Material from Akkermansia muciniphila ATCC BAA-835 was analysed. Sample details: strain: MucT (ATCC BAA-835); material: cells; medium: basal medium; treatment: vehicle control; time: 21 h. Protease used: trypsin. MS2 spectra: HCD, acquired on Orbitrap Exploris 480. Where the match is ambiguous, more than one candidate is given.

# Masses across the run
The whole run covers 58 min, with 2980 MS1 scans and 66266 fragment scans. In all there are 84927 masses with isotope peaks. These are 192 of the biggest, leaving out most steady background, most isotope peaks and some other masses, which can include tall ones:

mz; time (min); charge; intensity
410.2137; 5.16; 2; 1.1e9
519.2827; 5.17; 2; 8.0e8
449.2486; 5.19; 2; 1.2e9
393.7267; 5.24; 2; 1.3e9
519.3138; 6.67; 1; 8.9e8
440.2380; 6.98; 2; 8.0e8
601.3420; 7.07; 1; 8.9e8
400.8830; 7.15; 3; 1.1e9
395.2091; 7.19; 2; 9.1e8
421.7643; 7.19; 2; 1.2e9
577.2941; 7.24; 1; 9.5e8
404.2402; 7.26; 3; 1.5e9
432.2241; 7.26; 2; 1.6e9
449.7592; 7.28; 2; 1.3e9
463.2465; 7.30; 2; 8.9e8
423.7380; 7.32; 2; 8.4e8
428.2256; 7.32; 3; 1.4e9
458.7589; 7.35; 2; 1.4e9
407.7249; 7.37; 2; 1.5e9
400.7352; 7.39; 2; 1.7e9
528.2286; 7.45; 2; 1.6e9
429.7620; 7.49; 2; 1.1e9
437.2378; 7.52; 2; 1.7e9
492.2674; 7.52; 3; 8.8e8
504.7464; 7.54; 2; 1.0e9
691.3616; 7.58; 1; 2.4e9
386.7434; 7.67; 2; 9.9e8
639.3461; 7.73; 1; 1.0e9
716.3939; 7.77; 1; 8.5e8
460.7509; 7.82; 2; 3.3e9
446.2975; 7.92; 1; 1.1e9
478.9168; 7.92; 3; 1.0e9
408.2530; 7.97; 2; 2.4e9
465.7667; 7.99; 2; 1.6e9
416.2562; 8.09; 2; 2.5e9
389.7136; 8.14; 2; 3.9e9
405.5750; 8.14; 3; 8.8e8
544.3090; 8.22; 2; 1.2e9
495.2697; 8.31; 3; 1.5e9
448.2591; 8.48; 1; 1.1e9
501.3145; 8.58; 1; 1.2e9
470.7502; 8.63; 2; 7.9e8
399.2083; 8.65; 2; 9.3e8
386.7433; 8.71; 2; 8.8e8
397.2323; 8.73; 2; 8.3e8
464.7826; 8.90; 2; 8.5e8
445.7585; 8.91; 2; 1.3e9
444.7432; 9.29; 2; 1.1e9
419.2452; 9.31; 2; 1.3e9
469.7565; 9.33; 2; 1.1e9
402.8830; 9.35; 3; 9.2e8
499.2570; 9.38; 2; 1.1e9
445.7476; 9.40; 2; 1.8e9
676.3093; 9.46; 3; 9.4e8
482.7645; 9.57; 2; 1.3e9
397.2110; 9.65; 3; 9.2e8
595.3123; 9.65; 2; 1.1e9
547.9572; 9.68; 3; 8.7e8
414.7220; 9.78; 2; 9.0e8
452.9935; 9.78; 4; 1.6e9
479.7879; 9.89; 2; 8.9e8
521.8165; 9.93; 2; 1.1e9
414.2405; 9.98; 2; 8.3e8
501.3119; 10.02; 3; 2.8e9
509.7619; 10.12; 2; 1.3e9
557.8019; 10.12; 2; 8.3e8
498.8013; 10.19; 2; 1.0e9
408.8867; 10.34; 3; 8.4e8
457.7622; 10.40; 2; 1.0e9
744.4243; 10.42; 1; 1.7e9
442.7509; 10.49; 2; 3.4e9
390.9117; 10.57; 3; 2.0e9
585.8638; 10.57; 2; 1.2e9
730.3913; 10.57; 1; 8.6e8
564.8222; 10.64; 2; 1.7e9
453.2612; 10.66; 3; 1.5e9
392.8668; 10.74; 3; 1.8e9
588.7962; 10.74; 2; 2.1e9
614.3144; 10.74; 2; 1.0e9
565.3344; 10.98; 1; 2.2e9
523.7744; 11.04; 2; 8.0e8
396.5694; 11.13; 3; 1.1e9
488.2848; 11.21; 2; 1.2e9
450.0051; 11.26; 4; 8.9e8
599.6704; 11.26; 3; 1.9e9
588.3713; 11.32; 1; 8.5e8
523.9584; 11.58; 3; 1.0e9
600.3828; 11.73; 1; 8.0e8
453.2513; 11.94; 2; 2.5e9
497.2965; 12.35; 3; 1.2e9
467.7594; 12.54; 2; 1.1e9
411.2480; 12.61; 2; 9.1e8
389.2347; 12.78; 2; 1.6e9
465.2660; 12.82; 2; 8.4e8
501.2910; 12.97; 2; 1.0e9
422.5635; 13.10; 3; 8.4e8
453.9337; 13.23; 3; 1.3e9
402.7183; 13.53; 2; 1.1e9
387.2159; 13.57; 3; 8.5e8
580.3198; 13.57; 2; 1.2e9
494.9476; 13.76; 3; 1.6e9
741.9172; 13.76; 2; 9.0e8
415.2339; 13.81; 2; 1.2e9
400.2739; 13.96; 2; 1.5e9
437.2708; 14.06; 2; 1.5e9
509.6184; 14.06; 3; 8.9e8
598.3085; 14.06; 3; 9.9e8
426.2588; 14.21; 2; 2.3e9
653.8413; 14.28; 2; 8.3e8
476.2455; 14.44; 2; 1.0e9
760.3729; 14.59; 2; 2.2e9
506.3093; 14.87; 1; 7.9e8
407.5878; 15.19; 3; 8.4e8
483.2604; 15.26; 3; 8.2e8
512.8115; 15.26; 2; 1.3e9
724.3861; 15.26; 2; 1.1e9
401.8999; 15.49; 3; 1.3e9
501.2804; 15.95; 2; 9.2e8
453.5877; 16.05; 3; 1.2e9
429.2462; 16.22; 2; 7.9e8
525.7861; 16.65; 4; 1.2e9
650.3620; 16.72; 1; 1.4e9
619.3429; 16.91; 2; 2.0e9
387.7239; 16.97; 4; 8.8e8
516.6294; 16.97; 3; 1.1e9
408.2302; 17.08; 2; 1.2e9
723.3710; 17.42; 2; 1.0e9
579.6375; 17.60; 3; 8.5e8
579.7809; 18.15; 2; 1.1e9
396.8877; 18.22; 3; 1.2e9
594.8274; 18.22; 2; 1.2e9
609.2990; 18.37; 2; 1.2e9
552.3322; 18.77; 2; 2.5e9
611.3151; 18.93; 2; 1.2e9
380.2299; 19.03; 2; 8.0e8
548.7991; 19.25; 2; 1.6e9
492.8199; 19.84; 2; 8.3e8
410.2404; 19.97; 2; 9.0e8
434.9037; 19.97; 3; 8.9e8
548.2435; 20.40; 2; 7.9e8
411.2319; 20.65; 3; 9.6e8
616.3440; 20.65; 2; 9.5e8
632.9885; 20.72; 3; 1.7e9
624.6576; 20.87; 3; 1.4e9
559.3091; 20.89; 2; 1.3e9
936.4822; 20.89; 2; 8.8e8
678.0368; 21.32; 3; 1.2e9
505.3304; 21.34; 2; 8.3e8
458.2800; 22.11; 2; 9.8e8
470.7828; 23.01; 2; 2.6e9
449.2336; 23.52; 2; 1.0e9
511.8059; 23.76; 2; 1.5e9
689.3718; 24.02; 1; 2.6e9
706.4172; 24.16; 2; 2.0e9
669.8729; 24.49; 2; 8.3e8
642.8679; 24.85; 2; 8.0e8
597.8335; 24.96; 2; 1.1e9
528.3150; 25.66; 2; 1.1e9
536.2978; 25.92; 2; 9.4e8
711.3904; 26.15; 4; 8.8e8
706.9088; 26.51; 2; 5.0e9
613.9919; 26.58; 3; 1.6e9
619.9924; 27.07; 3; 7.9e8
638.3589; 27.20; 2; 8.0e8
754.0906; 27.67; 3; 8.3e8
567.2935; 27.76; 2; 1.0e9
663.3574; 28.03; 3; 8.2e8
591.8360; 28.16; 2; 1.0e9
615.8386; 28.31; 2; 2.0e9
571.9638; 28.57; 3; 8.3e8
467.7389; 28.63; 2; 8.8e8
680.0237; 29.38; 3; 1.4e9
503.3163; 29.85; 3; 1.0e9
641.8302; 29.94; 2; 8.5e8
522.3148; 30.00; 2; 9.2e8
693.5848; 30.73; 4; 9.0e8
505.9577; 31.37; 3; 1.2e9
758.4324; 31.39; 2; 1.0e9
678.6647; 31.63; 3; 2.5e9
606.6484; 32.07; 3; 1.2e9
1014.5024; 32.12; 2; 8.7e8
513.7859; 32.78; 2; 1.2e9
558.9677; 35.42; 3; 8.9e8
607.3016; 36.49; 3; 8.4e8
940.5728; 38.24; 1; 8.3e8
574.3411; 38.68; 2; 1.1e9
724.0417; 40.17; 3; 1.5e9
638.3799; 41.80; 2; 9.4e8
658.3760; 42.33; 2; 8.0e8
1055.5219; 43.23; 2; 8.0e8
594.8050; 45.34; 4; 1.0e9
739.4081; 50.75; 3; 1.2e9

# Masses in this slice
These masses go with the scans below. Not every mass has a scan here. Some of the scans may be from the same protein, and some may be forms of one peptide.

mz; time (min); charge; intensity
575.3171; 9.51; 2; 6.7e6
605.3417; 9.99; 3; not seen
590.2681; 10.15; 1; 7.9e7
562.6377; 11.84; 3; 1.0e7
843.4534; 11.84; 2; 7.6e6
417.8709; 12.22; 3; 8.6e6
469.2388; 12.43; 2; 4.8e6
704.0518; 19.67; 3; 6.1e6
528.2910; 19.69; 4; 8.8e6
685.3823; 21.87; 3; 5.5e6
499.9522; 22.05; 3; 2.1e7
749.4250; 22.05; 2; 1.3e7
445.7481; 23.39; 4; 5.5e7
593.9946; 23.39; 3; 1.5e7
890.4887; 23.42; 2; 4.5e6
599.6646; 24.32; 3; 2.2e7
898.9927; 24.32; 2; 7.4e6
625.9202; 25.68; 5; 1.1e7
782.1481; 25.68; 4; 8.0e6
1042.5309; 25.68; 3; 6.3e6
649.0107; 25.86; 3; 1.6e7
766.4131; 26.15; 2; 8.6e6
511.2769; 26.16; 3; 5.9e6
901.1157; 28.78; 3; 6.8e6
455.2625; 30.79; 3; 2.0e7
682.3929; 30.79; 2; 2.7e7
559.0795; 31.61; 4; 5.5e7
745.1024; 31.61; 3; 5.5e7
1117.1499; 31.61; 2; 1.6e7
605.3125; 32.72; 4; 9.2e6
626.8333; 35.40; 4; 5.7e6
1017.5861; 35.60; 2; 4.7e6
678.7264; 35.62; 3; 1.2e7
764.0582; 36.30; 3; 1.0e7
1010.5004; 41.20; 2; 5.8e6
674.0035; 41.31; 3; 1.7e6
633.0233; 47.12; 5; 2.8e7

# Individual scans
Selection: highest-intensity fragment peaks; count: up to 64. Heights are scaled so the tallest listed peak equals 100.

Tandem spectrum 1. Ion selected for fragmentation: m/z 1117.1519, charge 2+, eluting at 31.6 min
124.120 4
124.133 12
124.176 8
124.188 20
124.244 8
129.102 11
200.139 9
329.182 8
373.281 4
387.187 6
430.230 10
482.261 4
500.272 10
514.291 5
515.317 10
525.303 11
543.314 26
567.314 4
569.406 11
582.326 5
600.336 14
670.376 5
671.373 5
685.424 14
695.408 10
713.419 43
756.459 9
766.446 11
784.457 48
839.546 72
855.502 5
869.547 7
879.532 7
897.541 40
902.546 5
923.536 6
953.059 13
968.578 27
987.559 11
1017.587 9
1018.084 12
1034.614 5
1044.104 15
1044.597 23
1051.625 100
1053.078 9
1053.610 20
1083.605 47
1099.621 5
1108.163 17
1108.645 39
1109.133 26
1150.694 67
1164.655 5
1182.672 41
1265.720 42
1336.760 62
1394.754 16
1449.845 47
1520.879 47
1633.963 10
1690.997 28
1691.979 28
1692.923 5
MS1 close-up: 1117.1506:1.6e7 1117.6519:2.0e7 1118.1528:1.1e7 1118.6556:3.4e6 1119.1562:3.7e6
Peptide matches:
#1 AKETLGLALADVPDNRPVLLK 0.99
Fragment ions: y9 (1051.625), y7 (839.546), y10 (1150.694), y12 (1336.760), b8 (784.457), y13 (1449.845), y14 (1520.879), b11 (1083.605), b7 (713.419), y11 (1265.720), b12 (1182.672), b9 (897.541), p-17(2+) (1108.645), y16 (1690.997), b10 (968.578), b5 (543.314), b20(2+) isotope (1044.597), b14 (1394.754), b20(2+) (1044.104), b6 (600.336), a7 (685.424), y18(2+) (953.059), y19(2+) isotope (1018.084), b8-18 (766.446), y5 (569.406), b5-18 (525.303), b19(2+) (987.559), y1-18 (129.102), b7-18 (695.408), b4 (430.230), a5 (515.317), y15 (1633.963), b2 (200.139), a8 (756.459), y19(2+) (1017.587), b3 (329.182), b9-18 (879.532), a9 (869.547), b12-18 (1164.655), b6-18 (582.326), y17(2+) (902.546), y3 (373.281)

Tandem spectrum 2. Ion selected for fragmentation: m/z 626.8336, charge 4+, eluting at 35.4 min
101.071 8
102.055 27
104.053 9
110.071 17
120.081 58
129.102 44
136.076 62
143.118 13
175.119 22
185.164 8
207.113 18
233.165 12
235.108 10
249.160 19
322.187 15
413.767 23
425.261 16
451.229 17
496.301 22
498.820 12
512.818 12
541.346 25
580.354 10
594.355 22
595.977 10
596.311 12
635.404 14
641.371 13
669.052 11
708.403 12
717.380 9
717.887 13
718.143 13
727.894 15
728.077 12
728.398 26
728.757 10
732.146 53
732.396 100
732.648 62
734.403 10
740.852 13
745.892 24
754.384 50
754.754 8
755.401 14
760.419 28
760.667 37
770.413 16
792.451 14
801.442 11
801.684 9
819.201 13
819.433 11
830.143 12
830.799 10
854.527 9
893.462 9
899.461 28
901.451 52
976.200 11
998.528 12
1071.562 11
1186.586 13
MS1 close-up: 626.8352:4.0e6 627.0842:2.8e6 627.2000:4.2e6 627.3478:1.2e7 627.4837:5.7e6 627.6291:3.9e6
Peptide matches:
#1 SLRKAQAVGLYMDGLFEEAHLR 0.99
Fragment ions: Imm-Y (136.076), Imm-F (120.081), y7 (901.451), y6 (754.384), Imm-E (102.055), b14(2+) (745.892), y4 (496.301), y1 (175.119), b11(2+) (594.355), y7(2+) (451.229), Imm-H (110.071), y3 (425.261), int AHL (322.187), y10 (1186.586), b13(2+) isotope (717.887), y12(2+) (740.852), b10(2+) (512.818), y9 (1071.562), b8 (854.527), Imm-M (104.053), b13(2+) (717.380), Imm-Q (101.071)

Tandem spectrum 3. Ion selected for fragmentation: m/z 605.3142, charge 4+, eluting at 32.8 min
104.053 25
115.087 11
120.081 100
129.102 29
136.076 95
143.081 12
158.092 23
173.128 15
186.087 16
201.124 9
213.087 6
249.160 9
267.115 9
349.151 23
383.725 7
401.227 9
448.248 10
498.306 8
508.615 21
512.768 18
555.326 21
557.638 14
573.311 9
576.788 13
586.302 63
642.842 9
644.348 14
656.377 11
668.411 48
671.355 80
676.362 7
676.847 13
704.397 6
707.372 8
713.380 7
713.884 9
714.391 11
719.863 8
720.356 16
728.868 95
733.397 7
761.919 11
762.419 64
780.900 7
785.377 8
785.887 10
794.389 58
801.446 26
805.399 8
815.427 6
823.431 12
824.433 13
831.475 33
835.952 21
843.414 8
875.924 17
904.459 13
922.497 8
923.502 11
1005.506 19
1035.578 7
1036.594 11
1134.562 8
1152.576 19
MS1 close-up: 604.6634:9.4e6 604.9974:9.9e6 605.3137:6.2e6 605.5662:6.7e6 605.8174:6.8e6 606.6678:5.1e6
Peptide matches:
#1 KAQAVGLYMDGLFEEAHLRNR 0.99
Fragment ions: Imm-F (120.081), Imm-Y (136.076), y12(2+) (728.868), y11(2+) (671.355), y9(2+) (586.302), y13(2+) (794.389), b7 (668.411), b8 (831.475), Imm-M (104.053), y1-17 (158.092), b6 (555.326), y8(2+) (512.768), y14(2+) (875.924), y12-17(2+) (720.356), y7(2+) (448.248), y10(2+) (642.842), b5 (498.306), b11 (1134.562), y12-18(2+) (719.863), y13-18(2+) (785.377), y6(2+) (383.725)
Probable co-eluting peptide: AAFPDFKLVFTNKGEK [z=3] - b2 (143.081), y6 (676.362), y7 (823.431), y8 (922.497), y9 (1035.578)

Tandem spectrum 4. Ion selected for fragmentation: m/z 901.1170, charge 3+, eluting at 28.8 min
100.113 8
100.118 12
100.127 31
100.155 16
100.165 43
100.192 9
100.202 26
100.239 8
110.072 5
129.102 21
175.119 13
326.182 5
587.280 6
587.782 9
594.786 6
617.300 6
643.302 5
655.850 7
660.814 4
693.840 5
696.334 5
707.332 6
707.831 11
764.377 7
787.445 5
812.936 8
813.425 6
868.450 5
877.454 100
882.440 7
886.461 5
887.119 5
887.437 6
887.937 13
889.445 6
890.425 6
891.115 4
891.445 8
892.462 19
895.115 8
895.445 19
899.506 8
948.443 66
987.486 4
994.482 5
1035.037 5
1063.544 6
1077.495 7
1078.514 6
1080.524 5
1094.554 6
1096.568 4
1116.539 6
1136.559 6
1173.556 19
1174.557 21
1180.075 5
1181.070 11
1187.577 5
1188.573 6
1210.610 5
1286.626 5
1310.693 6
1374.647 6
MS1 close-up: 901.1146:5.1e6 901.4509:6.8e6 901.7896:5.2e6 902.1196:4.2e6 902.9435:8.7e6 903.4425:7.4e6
Peptide matches:
#1 LAREFSEDERSAPAGGELGWISPAR 0.90
Fragment ions: y17(2+) (877.454), b8 (948.443), p-17(3+) (895.445), y1 (175.119), y22(2+) (1181.070), p-18(3+) (895.115), y16(2+) (812.936), y8 (899.506), b9 (1077.495), y13(2+) (655.850), y21(2+) (1116.539), y13 (1310.693), b10(2+) (617.300), b21(2+) (1136.559), b12-17 (1374.647), y3-17 (326.182), b22(2+) (1180.075), y17-18(2+) (868.450), b12(2+) (696.334), b11(2+) (660.814)

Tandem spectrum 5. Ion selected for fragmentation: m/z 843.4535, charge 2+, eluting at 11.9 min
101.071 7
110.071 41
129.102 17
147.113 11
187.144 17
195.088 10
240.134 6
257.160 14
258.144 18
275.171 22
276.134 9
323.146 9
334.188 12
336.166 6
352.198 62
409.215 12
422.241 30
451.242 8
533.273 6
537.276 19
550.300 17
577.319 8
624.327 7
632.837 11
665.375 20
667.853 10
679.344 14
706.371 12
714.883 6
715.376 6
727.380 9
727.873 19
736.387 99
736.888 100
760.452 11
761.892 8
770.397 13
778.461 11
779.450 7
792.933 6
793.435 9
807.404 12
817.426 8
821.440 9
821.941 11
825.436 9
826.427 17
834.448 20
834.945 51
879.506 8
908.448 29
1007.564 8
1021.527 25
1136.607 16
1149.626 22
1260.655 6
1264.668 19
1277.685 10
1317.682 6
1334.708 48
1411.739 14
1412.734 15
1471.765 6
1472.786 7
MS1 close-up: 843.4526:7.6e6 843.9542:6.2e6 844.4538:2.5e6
Peptide matches:
#1 TLHGQKLTQEQFQK 0.99
Fragment ions: y12(2+) isotope (736.888), y12(2+) (736.387), b3 (352.198), p-17(2+) (834.945), y11 (1334.708), Imm-H (110.071), y3 (422.241), y7 (908.448), y8 (1021.527), y9 (1149.626), y2 (275.171), p-18(2+) (834.448), b6 (665.375), y12-17(2+) (727.873), b11 (1264.668), b5 (537.276), y2-17 (258.144), a2 (187.144), y1-18 (129.102), y4 (550.300), b10 (1136.607), b12 isotope (1412.734), y5 (679.344), b12 (1411.739), y2-18 (257.160), b13(2+) (770.397), b4 (409.215), b12(2+) (706.371), y6 (807.404), b3-18 (334.188), b7 (778.461), b7-18 (760.452), b11(2+) (632.837), y1 (147.113), y10 (1277.685), int HG (195.088), y11(2+) (667.853), int HGQ (323.146), y13(2+) isotope (793.435), int QF (276.134), y12-18(2+) (727.380), int HGQK (451.242), b9 (1007.564), b8 (879.506), b13-17(2+) (761.892), b11-17(2+) (624.327), Imm-Q (101.071), y4-17 (533.273), y10-17 (1260.655), y13(2+) (792.933), y11-17 (1317.682), y12 (1471.765)

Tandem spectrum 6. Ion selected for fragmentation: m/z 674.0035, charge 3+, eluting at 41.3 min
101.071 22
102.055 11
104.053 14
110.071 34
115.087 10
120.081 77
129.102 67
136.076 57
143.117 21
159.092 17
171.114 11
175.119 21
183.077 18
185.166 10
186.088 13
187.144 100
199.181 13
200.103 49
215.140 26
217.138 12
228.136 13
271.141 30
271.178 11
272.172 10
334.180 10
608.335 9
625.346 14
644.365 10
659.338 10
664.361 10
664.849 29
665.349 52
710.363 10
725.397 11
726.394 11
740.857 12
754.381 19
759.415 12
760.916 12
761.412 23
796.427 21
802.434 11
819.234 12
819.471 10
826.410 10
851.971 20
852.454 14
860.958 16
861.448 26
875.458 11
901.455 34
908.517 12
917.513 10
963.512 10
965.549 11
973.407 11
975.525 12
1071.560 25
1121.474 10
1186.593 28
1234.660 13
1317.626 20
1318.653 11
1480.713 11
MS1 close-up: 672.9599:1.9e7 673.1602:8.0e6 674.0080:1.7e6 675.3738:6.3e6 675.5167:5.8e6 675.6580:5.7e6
Compared with scan 2, the neutral mass is about 484.32 Da lighter. Recurring here: that scan's y1, y6, y7, y9, y10 and y12(2+).
Peptide matches:
#1 AQAVGLYMDGLFEEAHLR 0.99
Fragment ions: Imm-F (120.081), Imm-Y (136.076), b2 (200.103), Imm-H (110.071), y7 (901.455), b3 (271.141), y10 (1186.593), y9 (1071.560), Imm-Q (101.071), y1 (175.119), y11 (1317.626), y6 (754.381), b2-17 (183.077), y5 (625.346), Imm-M (104.053), int AVG (228.136), y12(2+) (740.857), y2-17 (271.178), Imm-E (102.055), y12 (1480.713)

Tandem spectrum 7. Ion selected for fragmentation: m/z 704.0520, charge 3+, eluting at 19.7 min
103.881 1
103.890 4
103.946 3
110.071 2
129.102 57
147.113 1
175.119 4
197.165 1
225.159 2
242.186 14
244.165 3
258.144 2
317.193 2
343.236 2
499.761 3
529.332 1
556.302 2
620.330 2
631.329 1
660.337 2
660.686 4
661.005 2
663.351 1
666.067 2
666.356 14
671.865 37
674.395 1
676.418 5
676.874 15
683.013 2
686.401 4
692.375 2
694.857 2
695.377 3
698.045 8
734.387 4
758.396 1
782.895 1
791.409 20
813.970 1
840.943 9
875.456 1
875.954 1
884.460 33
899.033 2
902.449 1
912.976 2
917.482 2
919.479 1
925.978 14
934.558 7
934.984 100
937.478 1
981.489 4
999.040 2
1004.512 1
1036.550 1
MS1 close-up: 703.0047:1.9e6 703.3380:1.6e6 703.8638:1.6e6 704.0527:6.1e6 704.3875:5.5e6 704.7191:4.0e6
Peptide matches:
#1 LKTSVNDLQLPNRNAEAAR 0.99
Fragment ions: y17(2+) (934.984), y16(2+) (884.460), y14(2+) (791.409), y12(2+) (676.874), b2 (242.186), y18(3+) (666.356), y17-18(2+) (925.978), y15(2+) (840.943), p-18(3+) (698.045), y1 (175.119), y13(2+) (734.387), y9-17 (981.489), y9(2+) (499.761), b3 (343.236), y11(2+) (620.330), b2-17 (225.159), y3 (317.193), y10(2+) (556.302), y16-18(2+) isotope (875.954), b5 (529.332), y14-17(2+) (782.895), y16-18(2+) (875.456)

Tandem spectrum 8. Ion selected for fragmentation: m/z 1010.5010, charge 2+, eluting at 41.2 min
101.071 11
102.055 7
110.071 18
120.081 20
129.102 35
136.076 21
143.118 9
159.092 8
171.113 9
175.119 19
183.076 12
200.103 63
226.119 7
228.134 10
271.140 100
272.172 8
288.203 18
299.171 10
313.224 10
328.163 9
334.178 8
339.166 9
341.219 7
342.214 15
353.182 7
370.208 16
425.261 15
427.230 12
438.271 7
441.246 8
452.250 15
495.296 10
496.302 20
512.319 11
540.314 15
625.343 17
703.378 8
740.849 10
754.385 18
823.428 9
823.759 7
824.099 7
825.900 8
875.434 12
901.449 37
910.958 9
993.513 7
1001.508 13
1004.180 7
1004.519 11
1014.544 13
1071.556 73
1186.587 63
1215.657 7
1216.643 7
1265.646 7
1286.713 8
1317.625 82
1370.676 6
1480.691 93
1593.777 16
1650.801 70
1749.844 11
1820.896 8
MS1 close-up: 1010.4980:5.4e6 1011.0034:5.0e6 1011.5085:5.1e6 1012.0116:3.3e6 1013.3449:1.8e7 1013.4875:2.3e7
The same neutral mass as scan 6, in a different charge state and at about the same time. The peaks in common include that scan's y5, y6, y7, y9, y10, y11, y12 and y12(2+).
Peptide matches:
#1 AQAVGLYMDGLFEEAHLR 0.99
Fragment ions: b3 (271.140), y12 (1480.691), y11 (1317.625), y9 (1071.556), y14 (1650.801), b2 (200.103), y10 (1186.587), y7 (901.449), Imm-Y (136.076), Imm-F (120.081), y4 (496.302), y1 (175.119), y6 (754.385), Imm-H (110.071), y2 (288.203), y5 (625.343), b4 (370.208), y13 (1593.777), a4 (342.214), b6 (540.314), y3 (425.261), y8 (1014.544), p-18(2+) (1001.508), y15(2+) (875.434), b2-17 (183.076), b5 (427.230), Imm-Q (101.071), a6 (512.319), int QAV (299.171), int AVG (228.134), y12(2+) (740.849), int AV (171.113), y16(2+) (910.958), int AV-28 (143.118), y14(2+) (825.900), b7 (703.378), y16 (1820.896), int GLY (334.178), Imm-E (102.055), int AVGL (341.219), b4-17 (353.182)

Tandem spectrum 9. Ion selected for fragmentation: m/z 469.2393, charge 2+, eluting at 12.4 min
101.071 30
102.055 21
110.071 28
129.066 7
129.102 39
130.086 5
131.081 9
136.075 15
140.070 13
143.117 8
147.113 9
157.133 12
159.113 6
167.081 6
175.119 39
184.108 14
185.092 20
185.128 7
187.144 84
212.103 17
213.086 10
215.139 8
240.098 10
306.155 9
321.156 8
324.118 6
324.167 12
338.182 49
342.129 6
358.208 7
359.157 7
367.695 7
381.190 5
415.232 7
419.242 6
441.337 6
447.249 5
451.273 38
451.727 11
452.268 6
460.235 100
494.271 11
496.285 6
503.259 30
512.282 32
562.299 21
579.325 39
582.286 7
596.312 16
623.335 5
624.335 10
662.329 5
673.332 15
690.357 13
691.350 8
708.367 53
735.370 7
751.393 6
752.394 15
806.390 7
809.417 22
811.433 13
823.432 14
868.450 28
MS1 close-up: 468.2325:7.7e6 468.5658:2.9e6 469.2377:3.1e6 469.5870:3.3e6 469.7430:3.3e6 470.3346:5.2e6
Peptide matches:
#1 QTEQLYR 0.99
Fragment ions: p-18(2+) (460.235), y5 (708.367), y2 (338.182), y4 (579.325), y1 (175.119), a1 (101.071), y6 (809.417), y4-17 (562.299), Imm-E (102.055), b2-18 (212.103), Imm-Y (136.075), y5-18 (690.357), b2-17 (213.086), y2-17 (321.156), b3 (359.157), b5-18 (582.286), b3-17 (342.129)
Probable co-eluting peptide: TISVHGPTTPGPNK [z=3] - y1 (147.113), b2 (215.139), y3 (358.208), y4 (415.232), y5 (512.282), y8 (811.433), y9 (868.450)

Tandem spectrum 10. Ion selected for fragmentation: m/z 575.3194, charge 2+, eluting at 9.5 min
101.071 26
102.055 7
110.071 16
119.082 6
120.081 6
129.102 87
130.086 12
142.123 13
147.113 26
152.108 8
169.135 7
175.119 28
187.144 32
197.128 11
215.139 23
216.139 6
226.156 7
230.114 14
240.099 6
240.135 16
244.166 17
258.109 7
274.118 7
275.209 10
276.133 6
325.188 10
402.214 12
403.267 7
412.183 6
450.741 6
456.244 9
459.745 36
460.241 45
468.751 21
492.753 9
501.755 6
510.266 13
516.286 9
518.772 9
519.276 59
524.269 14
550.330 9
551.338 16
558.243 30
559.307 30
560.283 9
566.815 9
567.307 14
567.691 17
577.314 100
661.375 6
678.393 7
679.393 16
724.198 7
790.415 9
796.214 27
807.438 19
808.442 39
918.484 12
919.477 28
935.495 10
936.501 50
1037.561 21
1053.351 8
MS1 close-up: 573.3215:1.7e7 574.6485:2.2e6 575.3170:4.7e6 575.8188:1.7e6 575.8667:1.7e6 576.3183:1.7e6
Peptide matches:
#1 LTQEQFQKK 0.99
Fragment ions: y1-18 (129.102), a2 (187.144), Imm-Q (101.071), y1 (147.113), b2 (215.139), y6 (807.438), y8-17(2+) (510.266), y1-17 (130.086), b2-18 (197.128), b3-18 (325.188), y7 (935.495), y2 (275.209), y8(2+) (518.772), y6-17 (790.415), y4 (550.330), y3 (403.267), Imm-E (102.055), y5 (678.393), Imm-F (120.081)

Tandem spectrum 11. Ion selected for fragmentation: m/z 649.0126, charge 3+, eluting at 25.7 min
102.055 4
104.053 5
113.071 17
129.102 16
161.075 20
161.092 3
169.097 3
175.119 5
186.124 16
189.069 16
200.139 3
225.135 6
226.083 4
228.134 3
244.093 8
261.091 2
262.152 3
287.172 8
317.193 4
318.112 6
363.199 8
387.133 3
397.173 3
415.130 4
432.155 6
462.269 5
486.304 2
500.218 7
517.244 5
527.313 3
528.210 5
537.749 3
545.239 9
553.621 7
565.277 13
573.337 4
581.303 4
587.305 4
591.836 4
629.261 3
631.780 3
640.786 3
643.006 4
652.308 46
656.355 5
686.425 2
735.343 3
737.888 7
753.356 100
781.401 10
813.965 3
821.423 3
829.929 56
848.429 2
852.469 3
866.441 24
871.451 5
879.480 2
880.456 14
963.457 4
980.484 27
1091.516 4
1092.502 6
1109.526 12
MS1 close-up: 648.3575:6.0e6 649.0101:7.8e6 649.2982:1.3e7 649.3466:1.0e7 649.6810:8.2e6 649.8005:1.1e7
Peptide matches:
#1 GKTPSYEEALPALRDAAR 0.99
Fragment ions: y15(2+) (829.929), b2 (186.124), y16(2+) (880.456), y14(2+) (781.401), b3 (287.172), y15(3+) (553.621), y13(2+) (737.888), y12(2+) (656.355), y16-18(2+) (871.451), y1 (175.119), y3 (317.193), Imm-E (102.055), y11(2+) (591.836), p-18(3+) (643.006), y16(3+) (587.305), y10(2+) (527.313), b2-17 (169.097), y15-17(2+) (821.423), y8-17 (852.469)
Probable co-eluting peptide: GMENLTSCVTSR [z=2] - b2 (189.069), y2 (262.152), b3 (318.112), y3 (363.199), b4 (432.155), y4 (462.269), b5 (545.239), y5 (565.277), y6 (652.308), y7 (753.356), y8 (866.441), y9 (980.484), y10 (1109.526)

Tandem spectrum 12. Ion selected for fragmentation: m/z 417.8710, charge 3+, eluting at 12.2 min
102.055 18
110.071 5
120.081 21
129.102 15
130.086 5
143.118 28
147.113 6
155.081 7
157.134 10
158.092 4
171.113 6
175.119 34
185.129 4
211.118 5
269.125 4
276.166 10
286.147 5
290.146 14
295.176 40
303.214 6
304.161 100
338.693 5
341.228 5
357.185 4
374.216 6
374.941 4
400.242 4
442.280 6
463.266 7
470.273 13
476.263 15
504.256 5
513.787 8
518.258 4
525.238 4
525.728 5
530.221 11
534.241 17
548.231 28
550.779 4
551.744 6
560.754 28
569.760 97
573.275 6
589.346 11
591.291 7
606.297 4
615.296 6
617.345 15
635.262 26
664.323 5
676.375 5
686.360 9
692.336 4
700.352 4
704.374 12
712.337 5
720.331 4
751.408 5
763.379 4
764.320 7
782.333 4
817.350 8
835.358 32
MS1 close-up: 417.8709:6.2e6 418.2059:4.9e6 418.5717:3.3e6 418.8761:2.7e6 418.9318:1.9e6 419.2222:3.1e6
Peptide matches:
#1 LAREFSEDER 0.99
Fragment ions: y2 (304.161), y9(2+) (569.760), y1 (175.119), y9-18(2+) (560.754), y4 (548.231), y5 (635.262), Imm-F (120.081), Imm-E (102.055), y8(2+) (534.241), b5 (617.345), b4 (470.273), b6 (704.374), a5 (589.346), y4-18 (530.221), a2 (157.134), b6-18 (686.360), y6-18 (764.320), a4 (442.280), int AREF (504.256), a6 (676.375), b3 (341.228), y8-17(2+) (525.728), y8-18(2+) (525.238), y6 (782.333), b2 (185.129), y1-17 (158.092), int ARE (357.185)

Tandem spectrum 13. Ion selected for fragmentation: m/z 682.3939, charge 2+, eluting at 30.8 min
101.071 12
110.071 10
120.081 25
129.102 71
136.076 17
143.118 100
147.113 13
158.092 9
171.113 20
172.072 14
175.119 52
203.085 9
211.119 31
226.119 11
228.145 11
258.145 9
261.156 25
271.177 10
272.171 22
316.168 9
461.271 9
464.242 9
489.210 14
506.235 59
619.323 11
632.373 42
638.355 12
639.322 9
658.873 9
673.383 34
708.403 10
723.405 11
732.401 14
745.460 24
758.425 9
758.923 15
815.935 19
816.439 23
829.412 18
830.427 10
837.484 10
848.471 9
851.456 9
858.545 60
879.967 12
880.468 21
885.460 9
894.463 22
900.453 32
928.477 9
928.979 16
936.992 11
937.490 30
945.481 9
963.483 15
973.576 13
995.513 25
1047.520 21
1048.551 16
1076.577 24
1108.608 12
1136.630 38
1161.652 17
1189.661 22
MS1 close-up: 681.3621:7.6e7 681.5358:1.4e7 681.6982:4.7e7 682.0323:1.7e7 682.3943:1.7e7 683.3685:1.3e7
Peptide matches:
#1 ARYDLIGSSLLR 0.90
Fragment ions: y8 (858.545), b4 (506.235), y1 (175.119), y6 (632.373), y10 (1136.630), p-18(2+) (673.383), b2-17 (211.119), b10 (1076.577), y7 (745.460), b11 (1189.661), Imm-Y (136.076), b9 (963.483), b4-17 (489.210), b6 (732.401), y9 (973.576), y11-17(2+) (638.355), b2 (228.145), b5 (619.323), y2-17 (271.177), int IGS (258.145), y1-17 (158.092), b9-18 (945.481)

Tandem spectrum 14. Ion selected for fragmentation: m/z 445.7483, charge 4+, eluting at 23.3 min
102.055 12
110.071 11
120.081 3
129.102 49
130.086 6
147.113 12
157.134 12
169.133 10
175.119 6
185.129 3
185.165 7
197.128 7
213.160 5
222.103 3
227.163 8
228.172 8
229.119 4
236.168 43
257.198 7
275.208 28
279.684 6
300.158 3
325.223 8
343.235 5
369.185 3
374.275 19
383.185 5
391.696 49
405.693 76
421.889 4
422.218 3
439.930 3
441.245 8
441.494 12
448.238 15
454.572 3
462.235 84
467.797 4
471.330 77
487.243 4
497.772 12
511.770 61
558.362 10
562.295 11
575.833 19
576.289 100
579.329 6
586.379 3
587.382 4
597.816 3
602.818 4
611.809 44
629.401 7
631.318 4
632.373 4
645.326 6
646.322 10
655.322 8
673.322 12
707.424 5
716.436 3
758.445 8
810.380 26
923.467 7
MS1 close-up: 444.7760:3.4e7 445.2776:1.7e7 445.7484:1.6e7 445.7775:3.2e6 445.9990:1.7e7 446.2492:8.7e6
Peptide matches:
#1 SRWGWHLVEASPVKK 0.85
#2 SRWGWHIVEASPVKK 0.10
I/L variants: identical fragment masses.
Fragment ions for the first candidate: b9(2+) (576.289), b7(2+) (462.235), y4 (471.330), b6(2+) (405.693), b8(2+) (511.770), y1-18 (129.102), b10(2+) (611.809), y4(2+) (236.168), y2 (275.208), b6 (810.380), y3 (374.275), p-17(4+) (441.494), b5 (673.322), y1 (147.113), Imm-E (102.055), Imm-H (110.071), b11-18(2+) (646.322), y5 (558.362), int PV-28 (169.133), p-18(4+) (441.245), y7 (758.445), b11(2+) (655.322), int PVK (325.223), int VK (228.172), y2-18 (257.198), b7 (923.467), y6 (629.401), int PV (197.128), int LV-28 (185.165), y5(2+) (279.684), a5 (645.326), y1-17 (130.086), int LV (213.160), int VE (229.119), b4 (487.243), int VEA (300.158)

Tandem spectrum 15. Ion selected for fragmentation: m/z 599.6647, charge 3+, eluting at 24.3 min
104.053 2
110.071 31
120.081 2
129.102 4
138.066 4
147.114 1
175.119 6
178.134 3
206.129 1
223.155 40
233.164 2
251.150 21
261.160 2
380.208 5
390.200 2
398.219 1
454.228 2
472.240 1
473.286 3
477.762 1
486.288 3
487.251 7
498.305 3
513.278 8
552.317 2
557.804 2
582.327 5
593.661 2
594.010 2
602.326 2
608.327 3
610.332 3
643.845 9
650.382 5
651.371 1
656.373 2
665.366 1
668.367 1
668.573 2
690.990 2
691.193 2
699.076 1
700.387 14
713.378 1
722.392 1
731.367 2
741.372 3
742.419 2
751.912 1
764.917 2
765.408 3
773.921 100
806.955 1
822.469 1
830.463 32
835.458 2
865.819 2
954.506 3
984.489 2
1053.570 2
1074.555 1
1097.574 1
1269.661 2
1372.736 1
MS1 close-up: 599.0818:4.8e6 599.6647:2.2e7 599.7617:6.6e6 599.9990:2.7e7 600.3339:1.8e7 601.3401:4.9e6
Peptide matches:
#1 HIFLATLNREEAQVR 0.99
Fragment ions: y13(2+) (773.921), a2 (223.155), y14(2+) (830.463), Imm-H (110.071), b2 (251.150), y12(2+) (700.387), y11(2+) (643.845), int LNRE (513.278), y1 (175.119), b3-18 (380.208), y13-17(2+) (765.408), y4 (473.286), y10(2+) (608.327), y8-17 (984.489), int IF-28 (233.164), int IF (261.160), y6 (731.367), y5 (602.326), Imm-F (120.081), y13-18(2+) (764.917), p-18(3+) (593.661), y9(2+) (557.804), y11-17 (1269.661), b3 (398.219), y9-17 (1097.574)

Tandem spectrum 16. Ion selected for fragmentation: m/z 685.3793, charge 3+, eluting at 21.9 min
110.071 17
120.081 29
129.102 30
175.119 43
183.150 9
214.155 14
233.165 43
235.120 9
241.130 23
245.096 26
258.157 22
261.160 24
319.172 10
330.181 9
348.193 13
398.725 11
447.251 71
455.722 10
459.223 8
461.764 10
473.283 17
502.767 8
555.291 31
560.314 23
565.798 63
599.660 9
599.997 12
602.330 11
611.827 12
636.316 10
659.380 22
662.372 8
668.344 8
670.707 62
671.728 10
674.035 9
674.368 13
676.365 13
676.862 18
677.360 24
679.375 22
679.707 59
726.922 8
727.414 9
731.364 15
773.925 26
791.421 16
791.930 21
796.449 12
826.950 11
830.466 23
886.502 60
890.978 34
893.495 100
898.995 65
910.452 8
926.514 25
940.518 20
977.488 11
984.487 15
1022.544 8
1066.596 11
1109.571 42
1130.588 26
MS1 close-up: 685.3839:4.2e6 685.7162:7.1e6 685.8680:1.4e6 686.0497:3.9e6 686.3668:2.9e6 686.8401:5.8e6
Relative to scan 15, this peptide measures about 257.14 Da heavier. Shared peaks include scan 15's y1, y4, y5, y6, y13(2+) and y14(2+).
Peptide matches:
#1 TRHIFLATLNREEAQVR 0.99
Fragment ions: y15(2+) (898.995), p-17(3+) (679.707), y1 (175.119), b15(2+) (890.978), Imm-F (120.081), y13(2+) (773.925), b2-17 (241.130), y14(2+) (830.466), b2 (258.157), p-18(3+) (679.375), b13(2+) isotope (791.930), y4 (473.283), Imm-H (110.071), b13(2+) (791.421), y8-17 (984.487), y6 (731.364), y5 (602.330), b14(2+) (826.950), b8-18(2+) (461.764)

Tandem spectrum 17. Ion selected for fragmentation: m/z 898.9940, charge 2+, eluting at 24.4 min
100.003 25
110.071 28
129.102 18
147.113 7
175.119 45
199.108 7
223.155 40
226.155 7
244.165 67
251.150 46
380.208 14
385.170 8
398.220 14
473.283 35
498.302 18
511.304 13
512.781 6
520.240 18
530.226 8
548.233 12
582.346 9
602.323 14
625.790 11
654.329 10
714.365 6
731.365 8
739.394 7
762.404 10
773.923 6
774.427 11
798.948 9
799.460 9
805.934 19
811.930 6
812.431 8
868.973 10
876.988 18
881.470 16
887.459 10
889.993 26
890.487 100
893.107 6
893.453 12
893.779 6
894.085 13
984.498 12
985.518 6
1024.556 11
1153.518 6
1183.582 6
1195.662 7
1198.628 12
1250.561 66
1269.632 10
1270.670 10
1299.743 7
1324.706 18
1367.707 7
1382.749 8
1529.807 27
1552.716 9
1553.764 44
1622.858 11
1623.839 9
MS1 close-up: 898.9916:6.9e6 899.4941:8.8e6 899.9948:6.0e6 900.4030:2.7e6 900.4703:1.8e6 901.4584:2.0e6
Same neutral mass as scan 15, at another charge and at about the same time. The peaks in common include that scan's b2, b3, y1, y4, y5, y6 and y13(2+).
Peptide matches:
#1 HIFLATLNREEAQVR 0.99
Fragment ions: p-17(2+) (890.487), b2 (251.150), y1 (175.119), a2 (223.155), y4 (473.283), Imm-H (110.071), y13-17 (1529.807), p-18(2+) (889.993), b11 (1324.706), b3-18 (380.208), y5 (602.323), b3 (398.220), b4 (511.304), y10-17 (1198.628), y8-17 (984.498), b14 (1622.858), y11-17 (1269.632), b13(2+) (762.404), b11-17(2+) (654.329), y7 (887.459), b5 (582.346), y6 (731.365), y12-17 (1382.749), b14(2+) isotope (812.431), b10 (1195.662), b14(2+) (811.930), y13(2+) (773.923)

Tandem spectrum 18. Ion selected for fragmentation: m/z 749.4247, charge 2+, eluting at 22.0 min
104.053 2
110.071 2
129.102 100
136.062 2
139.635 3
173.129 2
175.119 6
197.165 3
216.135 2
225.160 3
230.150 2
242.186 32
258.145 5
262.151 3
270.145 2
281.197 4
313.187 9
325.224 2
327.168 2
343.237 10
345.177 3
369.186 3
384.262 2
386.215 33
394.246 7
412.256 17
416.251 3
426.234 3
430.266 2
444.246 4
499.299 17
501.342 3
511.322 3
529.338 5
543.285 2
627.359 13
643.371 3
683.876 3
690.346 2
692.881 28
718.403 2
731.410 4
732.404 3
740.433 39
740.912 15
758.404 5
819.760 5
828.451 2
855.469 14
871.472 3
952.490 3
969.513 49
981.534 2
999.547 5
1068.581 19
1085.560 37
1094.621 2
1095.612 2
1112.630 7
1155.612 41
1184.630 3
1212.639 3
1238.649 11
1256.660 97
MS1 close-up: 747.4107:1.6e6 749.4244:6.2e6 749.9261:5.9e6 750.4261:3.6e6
Against scan 7, the neutral mass is about 612.30 Da lighter. Shared peaks include that scan's b2, b3, b5 and y1.
Peptide matches:
#1 LKTSVNDLQLPNR 0.99
Fragment ions: y11 (1256.660), y8 (969.513), y10 (1155.612), y3 (386.215), b2 (242.186), y12(2+) (692.881), y9 (1068.581), y4 (499.299), b4-18 (412.256), p-17(2+) (740.912), y7 (855.469), y5 (627.359), y11-18 (1238.649), b3 (343.237), b6-18(2+) (313.187), b10 (1112.630), y1 (175.119), b7 (758.404), b5 (529.338), b9 (999.547), y3-17 (369.186), y12-18(2+) (683.876), b5-18 (511.322), b2-17 (225.160), a5 (501.342), y8-17 (952.490), int KTSV (416.251), b4 (430.266), b10-17 (1095.612), b9-18 (981.534), b10-18 (1094.621), b3-18 (325.224), int KT (230.150)

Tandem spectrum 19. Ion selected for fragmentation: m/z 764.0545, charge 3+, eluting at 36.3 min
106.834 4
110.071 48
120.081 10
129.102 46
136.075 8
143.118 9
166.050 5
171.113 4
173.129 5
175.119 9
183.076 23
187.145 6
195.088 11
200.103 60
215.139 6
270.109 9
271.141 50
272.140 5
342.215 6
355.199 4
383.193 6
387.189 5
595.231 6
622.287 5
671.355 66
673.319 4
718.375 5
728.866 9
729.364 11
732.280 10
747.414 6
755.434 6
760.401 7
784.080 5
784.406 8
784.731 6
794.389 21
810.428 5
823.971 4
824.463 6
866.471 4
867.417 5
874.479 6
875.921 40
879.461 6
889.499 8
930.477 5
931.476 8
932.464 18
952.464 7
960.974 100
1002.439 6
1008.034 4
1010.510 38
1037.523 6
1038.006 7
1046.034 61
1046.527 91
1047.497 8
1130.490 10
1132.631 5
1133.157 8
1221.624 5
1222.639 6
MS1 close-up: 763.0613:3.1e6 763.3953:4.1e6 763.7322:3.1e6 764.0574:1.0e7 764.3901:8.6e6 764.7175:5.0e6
Relative to scan 3, this peptide measures about 128.09 Da lighter. The peaks in common include scan 3's y11(2+), y12(2+), y13(2+) and y14(2+).
Peptide matches:
#1 AQAVGLYMDGLFEEAHLRNR 0.90
Fragment ions: y16(2+) (960.974), y18(2+) isotope (1046.527), y11(2+) (671.355), y18(2+) (1046.034), b2 (200.103), b3 (271.141), Imm-H (110.071), y14(2+) (875.921), y17(2+) (1010.510), b2-17 (183.076), y13(2+) (794.389), y15(2+) (932.464), y12(2+) isotope (729.364), Imm-F (120.081), int AV-28 (143.118), y12(2+) (728.866), y1 (175.119), Imm-Y (136.075), y16-17(2+) (952.464), y18-17(2+) (1037.523), int AV (171.113)

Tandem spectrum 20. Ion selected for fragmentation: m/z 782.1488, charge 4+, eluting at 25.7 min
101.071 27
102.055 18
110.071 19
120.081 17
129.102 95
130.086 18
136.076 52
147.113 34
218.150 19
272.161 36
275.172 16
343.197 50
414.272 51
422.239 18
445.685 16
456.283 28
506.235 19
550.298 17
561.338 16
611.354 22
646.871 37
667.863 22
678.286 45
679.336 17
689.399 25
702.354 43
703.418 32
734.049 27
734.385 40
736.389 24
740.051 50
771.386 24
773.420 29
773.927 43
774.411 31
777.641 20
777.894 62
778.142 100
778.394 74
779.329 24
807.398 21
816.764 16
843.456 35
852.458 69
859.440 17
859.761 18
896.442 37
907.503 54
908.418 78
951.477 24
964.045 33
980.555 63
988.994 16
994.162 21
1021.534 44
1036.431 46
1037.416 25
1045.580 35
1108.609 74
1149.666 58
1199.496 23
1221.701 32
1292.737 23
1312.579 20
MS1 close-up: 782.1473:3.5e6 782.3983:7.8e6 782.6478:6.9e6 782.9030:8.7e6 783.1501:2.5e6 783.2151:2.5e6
Against scan 5, the neutral mass is about 1439.67 Da heavier. Recurring here: that scan's y2, y3, y4, y5, y6, y8, y11(2+) and y12(2+).
Peptide matches:
#1 SRFDGDTEQYLKTLHGQKLTQEQFQK 0.99
Fragment ions: p-17(4+) isotope (778.142), y1-18 (129.102), p-17(4+) 2nd isotope (778.394), p-17(4+) (777.894), y15(2+) (907.503), Imm-Y (136.076), b19(3+) (740.051), b9 (1036.431), b6 (678.286), y8 (1021.534), b18(3+) (702.354), b15(2+) (896.442), y14(2+) (843.456), y17(2+) (1045.580), y1 (147.113), y16(2+) (964.045), Imm-Q (101.071), y12(2+) (736.389), b7 (779.329), b10 (1199.496), y11(2+) (667.863), y6 (807.398), b11 (1312.579), p-18(4+) (777.641), Imm-H (110.071), b4 (506.235), y1-17 (130.086), y3 (422.239), Imm-E (102.055), y5 (679.336), Imm-F (120.081), b22(3+) (859.440), y4 (550.298), b17(2+) (988.994), y20(3+) (816.764), y2 (275.172), b8-18(2+) (445.685)
Probable co-eluting peptide: SALALQKYQTALTR [z=2] - b3 (272.161), b4 (343.197), b5 (456.283), y5 (561.338), y6 (689.399), y7 (852.458), y8 (980.555), y9 (1108.609), y10 (1221.701), y11 (1292.737)

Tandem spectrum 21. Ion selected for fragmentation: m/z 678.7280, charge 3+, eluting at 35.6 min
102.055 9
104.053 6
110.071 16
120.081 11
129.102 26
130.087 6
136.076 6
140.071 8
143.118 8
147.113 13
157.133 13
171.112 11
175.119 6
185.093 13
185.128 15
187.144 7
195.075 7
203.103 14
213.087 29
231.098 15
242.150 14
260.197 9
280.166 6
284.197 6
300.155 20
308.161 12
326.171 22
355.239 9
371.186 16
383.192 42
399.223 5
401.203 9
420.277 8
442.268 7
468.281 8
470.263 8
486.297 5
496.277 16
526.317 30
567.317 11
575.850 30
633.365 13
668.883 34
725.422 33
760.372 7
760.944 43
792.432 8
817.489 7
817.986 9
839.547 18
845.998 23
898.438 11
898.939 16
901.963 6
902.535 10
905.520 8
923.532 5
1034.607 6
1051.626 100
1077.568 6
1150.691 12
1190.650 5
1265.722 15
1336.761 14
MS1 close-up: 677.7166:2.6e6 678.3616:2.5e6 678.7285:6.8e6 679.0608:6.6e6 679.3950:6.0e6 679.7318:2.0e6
Relative to scan 1, this peptide measures about 199.13 Da lighter. Shared peaks include scan 1's y7, y9, y10, y11, y12 and y17(2+). Moved by the same mass: scan 1's b4 to 231.098 (b2 here), b6 to 401.203 (b4 here).
Peptide matches:
#1 ETLGLALADVPDNRPVLLK 0.99
Fragment ions: y9 (1051.626), y14(2+) (760.944), b4-18 (383.192), y12(2+) (668.883), y13(2+) (725.422), y10(2+) (575.850), y9(2+) (526.317), b2-18 (213.087), y1-18 (129.102), y16(2+) (845.998), b3-18 (326.171), int LAD (300.155), y7 (839.547), b5-18 (496.277), y11 (1265.722), int LA (185.128), b2 (231.098), y12 (1336.761), int GLA (242.150), a2 (203.103), y11(2+) (633.365), y1 (147.113), int LA-28 (157.133), y10 (1150.691), int LG (171.112), b6-18 (567.317), y17(2+) (902.535), y2 (260.197), b4 (401.203), y15(2+) isotope (817.986), a1 (102.055), y7(2+) (420.277), int LG-28 (143.118), y15(2+) (817.489), y3(2+) (187.144), y9-17 (1034.607), int LGL (284.197), y1-17 (130.087), int LADV (399.223)

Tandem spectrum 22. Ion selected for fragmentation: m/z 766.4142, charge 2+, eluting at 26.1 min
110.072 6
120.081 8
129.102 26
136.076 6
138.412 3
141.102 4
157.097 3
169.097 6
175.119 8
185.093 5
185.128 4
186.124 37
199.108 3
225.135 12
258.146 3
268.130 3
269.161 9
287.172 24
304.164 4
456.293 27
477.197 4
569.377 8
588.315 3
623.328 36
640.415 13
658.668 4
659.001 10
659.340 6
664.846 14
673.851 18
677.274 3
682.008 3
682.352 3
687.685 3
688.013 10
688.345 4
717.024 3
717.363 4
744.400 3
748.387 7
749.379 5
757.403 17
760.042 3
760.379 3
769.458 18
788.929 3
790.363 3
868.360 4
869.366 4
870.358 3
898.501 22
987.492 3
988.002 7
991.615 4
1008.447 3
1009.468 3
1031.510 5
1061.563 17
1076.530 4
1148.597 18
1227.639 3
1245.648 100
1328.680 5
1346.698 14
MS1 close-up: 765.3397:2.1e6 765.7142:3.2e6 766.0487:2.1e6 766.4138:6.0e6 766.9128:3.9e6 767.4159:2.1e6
Against scan 11, the neutral mass is about 413.20 Da lighter. Shared peaks include that scan's b2, b3 and y1. Shifted by that mass, divided by the ion's charge: that scan's y15(2+) to 623.328 (y11(2+) here), y16(2+) to 673.851 (y12(2+) here).
Peptide matches:
#1 GKTPSYEEALPALR 0.99
Fragment ions: y11 (1245.648), b2 (186.124), y11(2+) (623.328), y4 (456.293), b3 (287.172), y8 (898.501), y12(2+) (673.851), y7 (769.458), y10 (1148.597), p-18(2+) (757.403), y9 (1061.563), y12 (1346.698), y12-18(2+) (664.846), y6 (640.415), b3-18 (269.161), y1 (175.119), y5 (569.377), Imm-Y (136.076), b2-17 (169.097), y12-18 (1328.680), int PS (185.093), int AL (185.128), b10 (1076.530), int PSYE (477.197), int TP (199.108), int PSYEEA (677.274), int PS-28 (157.097), y11-18 (1227.639)

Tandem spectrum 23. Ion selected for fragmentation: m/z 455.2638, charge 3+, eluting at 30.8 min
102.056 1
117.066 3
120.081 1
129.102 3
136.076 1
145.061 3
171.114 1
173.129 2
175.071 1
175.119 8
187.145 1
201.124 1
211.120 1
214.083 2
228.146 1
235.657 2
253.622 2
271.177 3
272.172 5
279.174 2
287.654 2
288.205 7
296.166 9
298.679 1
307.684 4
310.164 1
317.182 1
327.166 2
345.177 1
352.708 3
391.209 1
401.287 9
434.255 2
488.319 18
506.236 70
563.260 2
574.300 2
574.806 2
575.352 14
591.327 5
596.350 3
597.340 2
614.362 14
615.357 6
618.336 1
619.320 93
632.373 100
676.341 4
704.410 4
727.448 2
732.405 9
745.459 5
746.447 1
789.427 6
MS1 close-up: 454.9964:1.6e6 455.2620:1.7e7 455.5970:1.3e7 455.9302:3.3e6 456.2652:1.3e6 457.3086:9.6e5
Same neutral mass as scan 13, in a different charge state and at about the same time. Recurring here: scan 13's b2, b4, b5, b6, y1, y6 and y7.
Peptide matches:
#1 ARYDLIGSSLLR 0.99
Fragment ions: y6 (632.373), b5 (619.320), b4 (506.236), y4 (488.319), y5 (575.352), y6-18 (614.362), y3 (401.287), b6 (732.405), y1 (175.119), y2 (288.205), b7 (789.427), y7 (745.459), a5 (591.327), a6 (704.410), y6-18(2+) (307.684), int GS (145.061), y2-17 (271.177), int GS-28 (117.066), b4(2+) (253.622), y7-18 (727.448), y4-18(2+) (235.657), int SL-28 (173.129), y5-18(2+) (279.174), int IGSS (345.177), b3 (391.209), b5(2+) (310.164), b2-17 (211.120), int SL (201.124), b2 (228.146), int SS (175.071), Imm-Y (136.076), int IG (171.114)

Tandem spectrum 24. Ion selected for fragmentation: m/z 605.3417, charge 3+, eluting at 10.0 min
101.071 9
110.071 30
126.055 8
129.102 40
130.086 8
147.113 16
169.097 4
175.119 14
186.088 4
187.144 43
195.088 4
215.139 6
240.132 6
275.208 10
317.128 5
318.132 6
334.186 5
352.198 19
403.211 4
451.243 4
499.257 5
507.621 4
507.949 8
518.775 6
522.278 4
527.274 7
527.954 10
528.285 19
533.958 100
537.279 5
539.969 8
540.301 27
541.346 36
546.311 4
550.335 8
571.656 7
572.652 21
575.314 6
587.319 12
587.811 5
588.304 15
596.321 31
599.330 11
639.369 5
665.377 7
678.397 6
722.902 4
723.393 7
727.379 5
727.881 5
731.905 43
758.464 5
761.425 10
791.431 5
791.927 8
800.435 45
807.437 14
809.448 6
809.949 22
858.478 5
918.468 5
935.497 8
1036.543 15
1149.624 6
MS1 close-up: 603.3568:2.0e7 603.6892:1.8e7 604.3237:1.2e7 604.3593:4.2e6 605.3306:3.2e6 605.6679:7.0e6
Relative to scan 5, this peptide measures about 128.11 Da heavier. Recurring here: scan 5's b3, b5, b6 and y1. Shifted by that mass: that scan's y4 to 678.397 (y5 here), y5 to 807.437 (y6 here), y6 to 935.497 (y7 here), y7 to 1036.543 (y8 here), y8 to 1149.624 (y9 here).
Peptide matches:
#1 TLHGQKLTQEQFQKK 0.90
Fragment ions: y13(3+) (533.958), y13(2+) (800.435), y12(2+) (731.905), a2 (187.144), y1-18 (129.102), Imm-H (110.071), b3 (352.198), y1 (147.113), y8 (1036.543), y6 (807.437), p-18(3+) (599.330), b7-17 (761.425), y2 (275.208), Imm-Q (101.071), y7 (935.497), y1-17 (130.086), y4 (550.335), y13-17(2+) (791.927), y12-17(2+) (723.393), b6 (665.377), y14(3+) (571.656), y8(2+) (518.775), b2 (215.139), y5 (678.397), y9 (1149.624), y9(2+) (575.314), b5 (537.279), y13-18(2+) (791.431), y7-17 (918.468), y10(2+) (639.369), b3-18 (334.186), y12-18(2+) (722.902), int HG (195.088), int HGQK (451.243), int GQ (186.088)

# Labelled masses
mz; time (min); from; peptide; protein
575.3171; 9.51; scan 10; LTQEQFQKK; PpiC-type peptidyl-prolyl cis-trans isomerase (B2ULW7)
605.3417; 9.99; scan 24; TLHGQKLTQEQFQKK; PpiC-type peptidyl-prolyl cis-trans isomerase (B2ULW7)
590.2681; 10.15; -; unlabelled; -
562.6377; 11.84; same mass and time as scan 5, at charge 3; TLHGQKLTQEQFQK; PpiC-type peptidyl-prolyl cis-trans isomerase (B2ULW7)
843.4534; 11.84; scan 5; TLHGQKLTQEQFQK; PpiC-type peptidyl-prolyl cis-trans isomerase (B2ULW7)
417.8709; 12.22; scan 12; LAREFSEDER; PpiC-type peptidyl-prolyl cis-trans isomerase (B2ULW7)
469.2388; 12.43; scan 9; QTEQLYR; PpiC-type peptidyl-prolyl cis-trans isomerase (B2ULW7)
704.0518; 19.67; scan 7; LKTSVNDLQLPNRNAEAAR; PpiC-type peptidyl-prolyl cis-trans isomerase (B2ULW7)
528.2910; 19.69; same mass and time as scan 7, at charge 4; LKTSVNDLQLPNRNAEAAR; PpiC-type peptidyl-prolyl cis-trans isomerase (B2ULW7)
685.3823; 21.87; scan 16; TRHIFLATLNREEAQVR; PpiC-type peptidyl-prolyl cis-trans isomerase (B2ULW7)
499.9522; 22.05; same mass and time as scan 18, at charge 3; LKTSVNDLQLPNR; PpiC-type peptidyl-prolyl cis-trans isomerase (B2ULW7)
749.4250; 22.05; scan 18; LKTSVNDLQLPNR; PpiC-type peptidyl-prolyl cis-trans isomerase (B2ULW7)
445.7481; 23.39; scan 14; SRWGWHLVEASPVKK; PpiC-type peptidyl-prolyl cis-trans isomerase (B2ULW7)
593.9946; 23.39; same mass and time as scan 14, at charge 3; SRWGWHLVEASPVKK; PpiC-type peptidyl-prolyl cis-trans isomerase (B2ULW7)
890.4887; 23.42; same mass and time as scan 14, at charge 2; SRWGWHLVEASPVKK; PpiC-type peptidyl-prolyl cis-trans isomerase (B2ULW7)
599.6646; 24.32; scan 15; HIFLATLNREEAQVR; PpiC-type peptidyl-prolyl cis-trans isomerase (B2ULW7)
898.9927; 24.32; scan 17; HIFLATLNREEAQVR; PpiC-type peptidyl-prolyl cis-trans isomerase (B2ULW7)
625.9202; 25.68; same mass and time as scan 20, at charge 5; SRFDGDTEQYLKTLHGQKLTQEQFQK; PpiC-type peptidyl-prolyl cis-trans isomerase (B2ULW7)
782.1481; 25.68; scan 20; SRFDGDTEQYLKTLHGQKLTQEQFQK; PpiC-type peptidyl-prolyl cis-trans isomerase (B2ULW7)
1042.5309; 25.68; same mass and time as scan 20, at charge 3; SRFDGDTEQYLKTLHGQKLTQEQFQK; PpiC-type peptidyl-prolyl cis-trans isomerase (B2ULW7)
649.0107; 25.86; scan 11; GKTPSYEEALPALRDAAR; PpiC-type peptidyl-prolyl cis-trans isomerase (B2ULW7)
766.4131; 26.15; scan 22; GKTPSYEEALPALR; PpiC-type peptidyl-prolyl cis-trans isomerase (B2ULW7)
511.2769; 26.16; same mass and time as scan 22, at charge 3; GKTPSYEEALPALR; PpiC-type peptidyl-prolyl cis-trans isomerase (B2ULW7)
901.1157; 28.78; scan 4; LAREFSEDERSAPAGGELGWISPAR; PpiC-type peptidyl-prolyl cis-trans isomerase (B2ULW7)
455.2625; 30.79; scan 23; ARYDLIGSSLLR; PpiC-type peptidyl-prolyl cis-trans isomerase (B2ULW7)
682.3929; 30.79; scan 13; ARYDLIGSSLLR; PpiC-type peptidyl-prolyl cis-trans isomerase (B2ULW7)
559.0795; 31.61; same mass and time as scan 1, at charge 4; AKETLGLALADVPDNRPVLLK; PpiC-type peptidyl-prolyl cis-trans isomerase (B2ULW7)
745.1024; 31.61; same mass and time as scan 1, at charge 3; AKETLGLALADVPDNRPVLLK; PpiC-type peptidyl-prolyl cis-trans isomerase (B2ULW7)
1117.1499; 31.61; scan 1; AKETLGLALADVPDNRPVLLK; PpiC-type peptidyl-prolyl cis-trans isomerase (B2ULW7)
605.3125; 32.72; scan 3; KAQAVGLYMDGLFEEAHLRNR; PpiC-type peptidyl-prolyl cis-trans isomerase (B2ULW7)
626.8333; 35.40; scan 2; SLRKAQAVGLYMDGLFEEAHLR; PpiC-type peptidyl-prolyl cis-trans isomerase (B2ULW7)
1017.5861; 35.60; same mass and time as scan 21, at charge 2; ETLGLALADVPDNRPVLLK; PpiC-type peptidyl-prolyl cis-trans isomerase (B2ULW7)
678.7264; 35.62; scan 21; ETLGLALADVPDNRPVLLK; PpiC-type peptidyl-prolyl cis-trans isomerase (B2ULW7)
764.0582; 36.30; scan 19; AQAVGLYMDGLFEEAHLRNR; PpiC-type peptidyl-prolyl cis-trans isomerase (B2ULW7)
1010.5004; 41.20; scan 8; AQAVGLYMDGLFEEAHLR; PpiC-type peptidyl-prolyl cis-trans isomerase (B2ULW7)
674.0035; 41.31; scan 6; AQAVGLYMDGLFEEAHLR; PpiC-type peptidyl-prolyl cis-trans isomerase (B2ULW7)
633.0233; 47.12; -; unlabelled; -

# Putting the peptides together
- Scans 1, 2, 3, 4, 5, 6, 7, 8, 9, 10, 11, 12, 13, 14, 15, 16, 17, 18, 19, 20, 21, 22, 23 and 24: 21 peptides of PpiC-type peptidyl-prolyl cis-trans isomerase (Amuc_0167, B2ULW7). These scans cover residues 105-135, 142-168, 175-181, 213-229 and 248-350 of its 357 residues.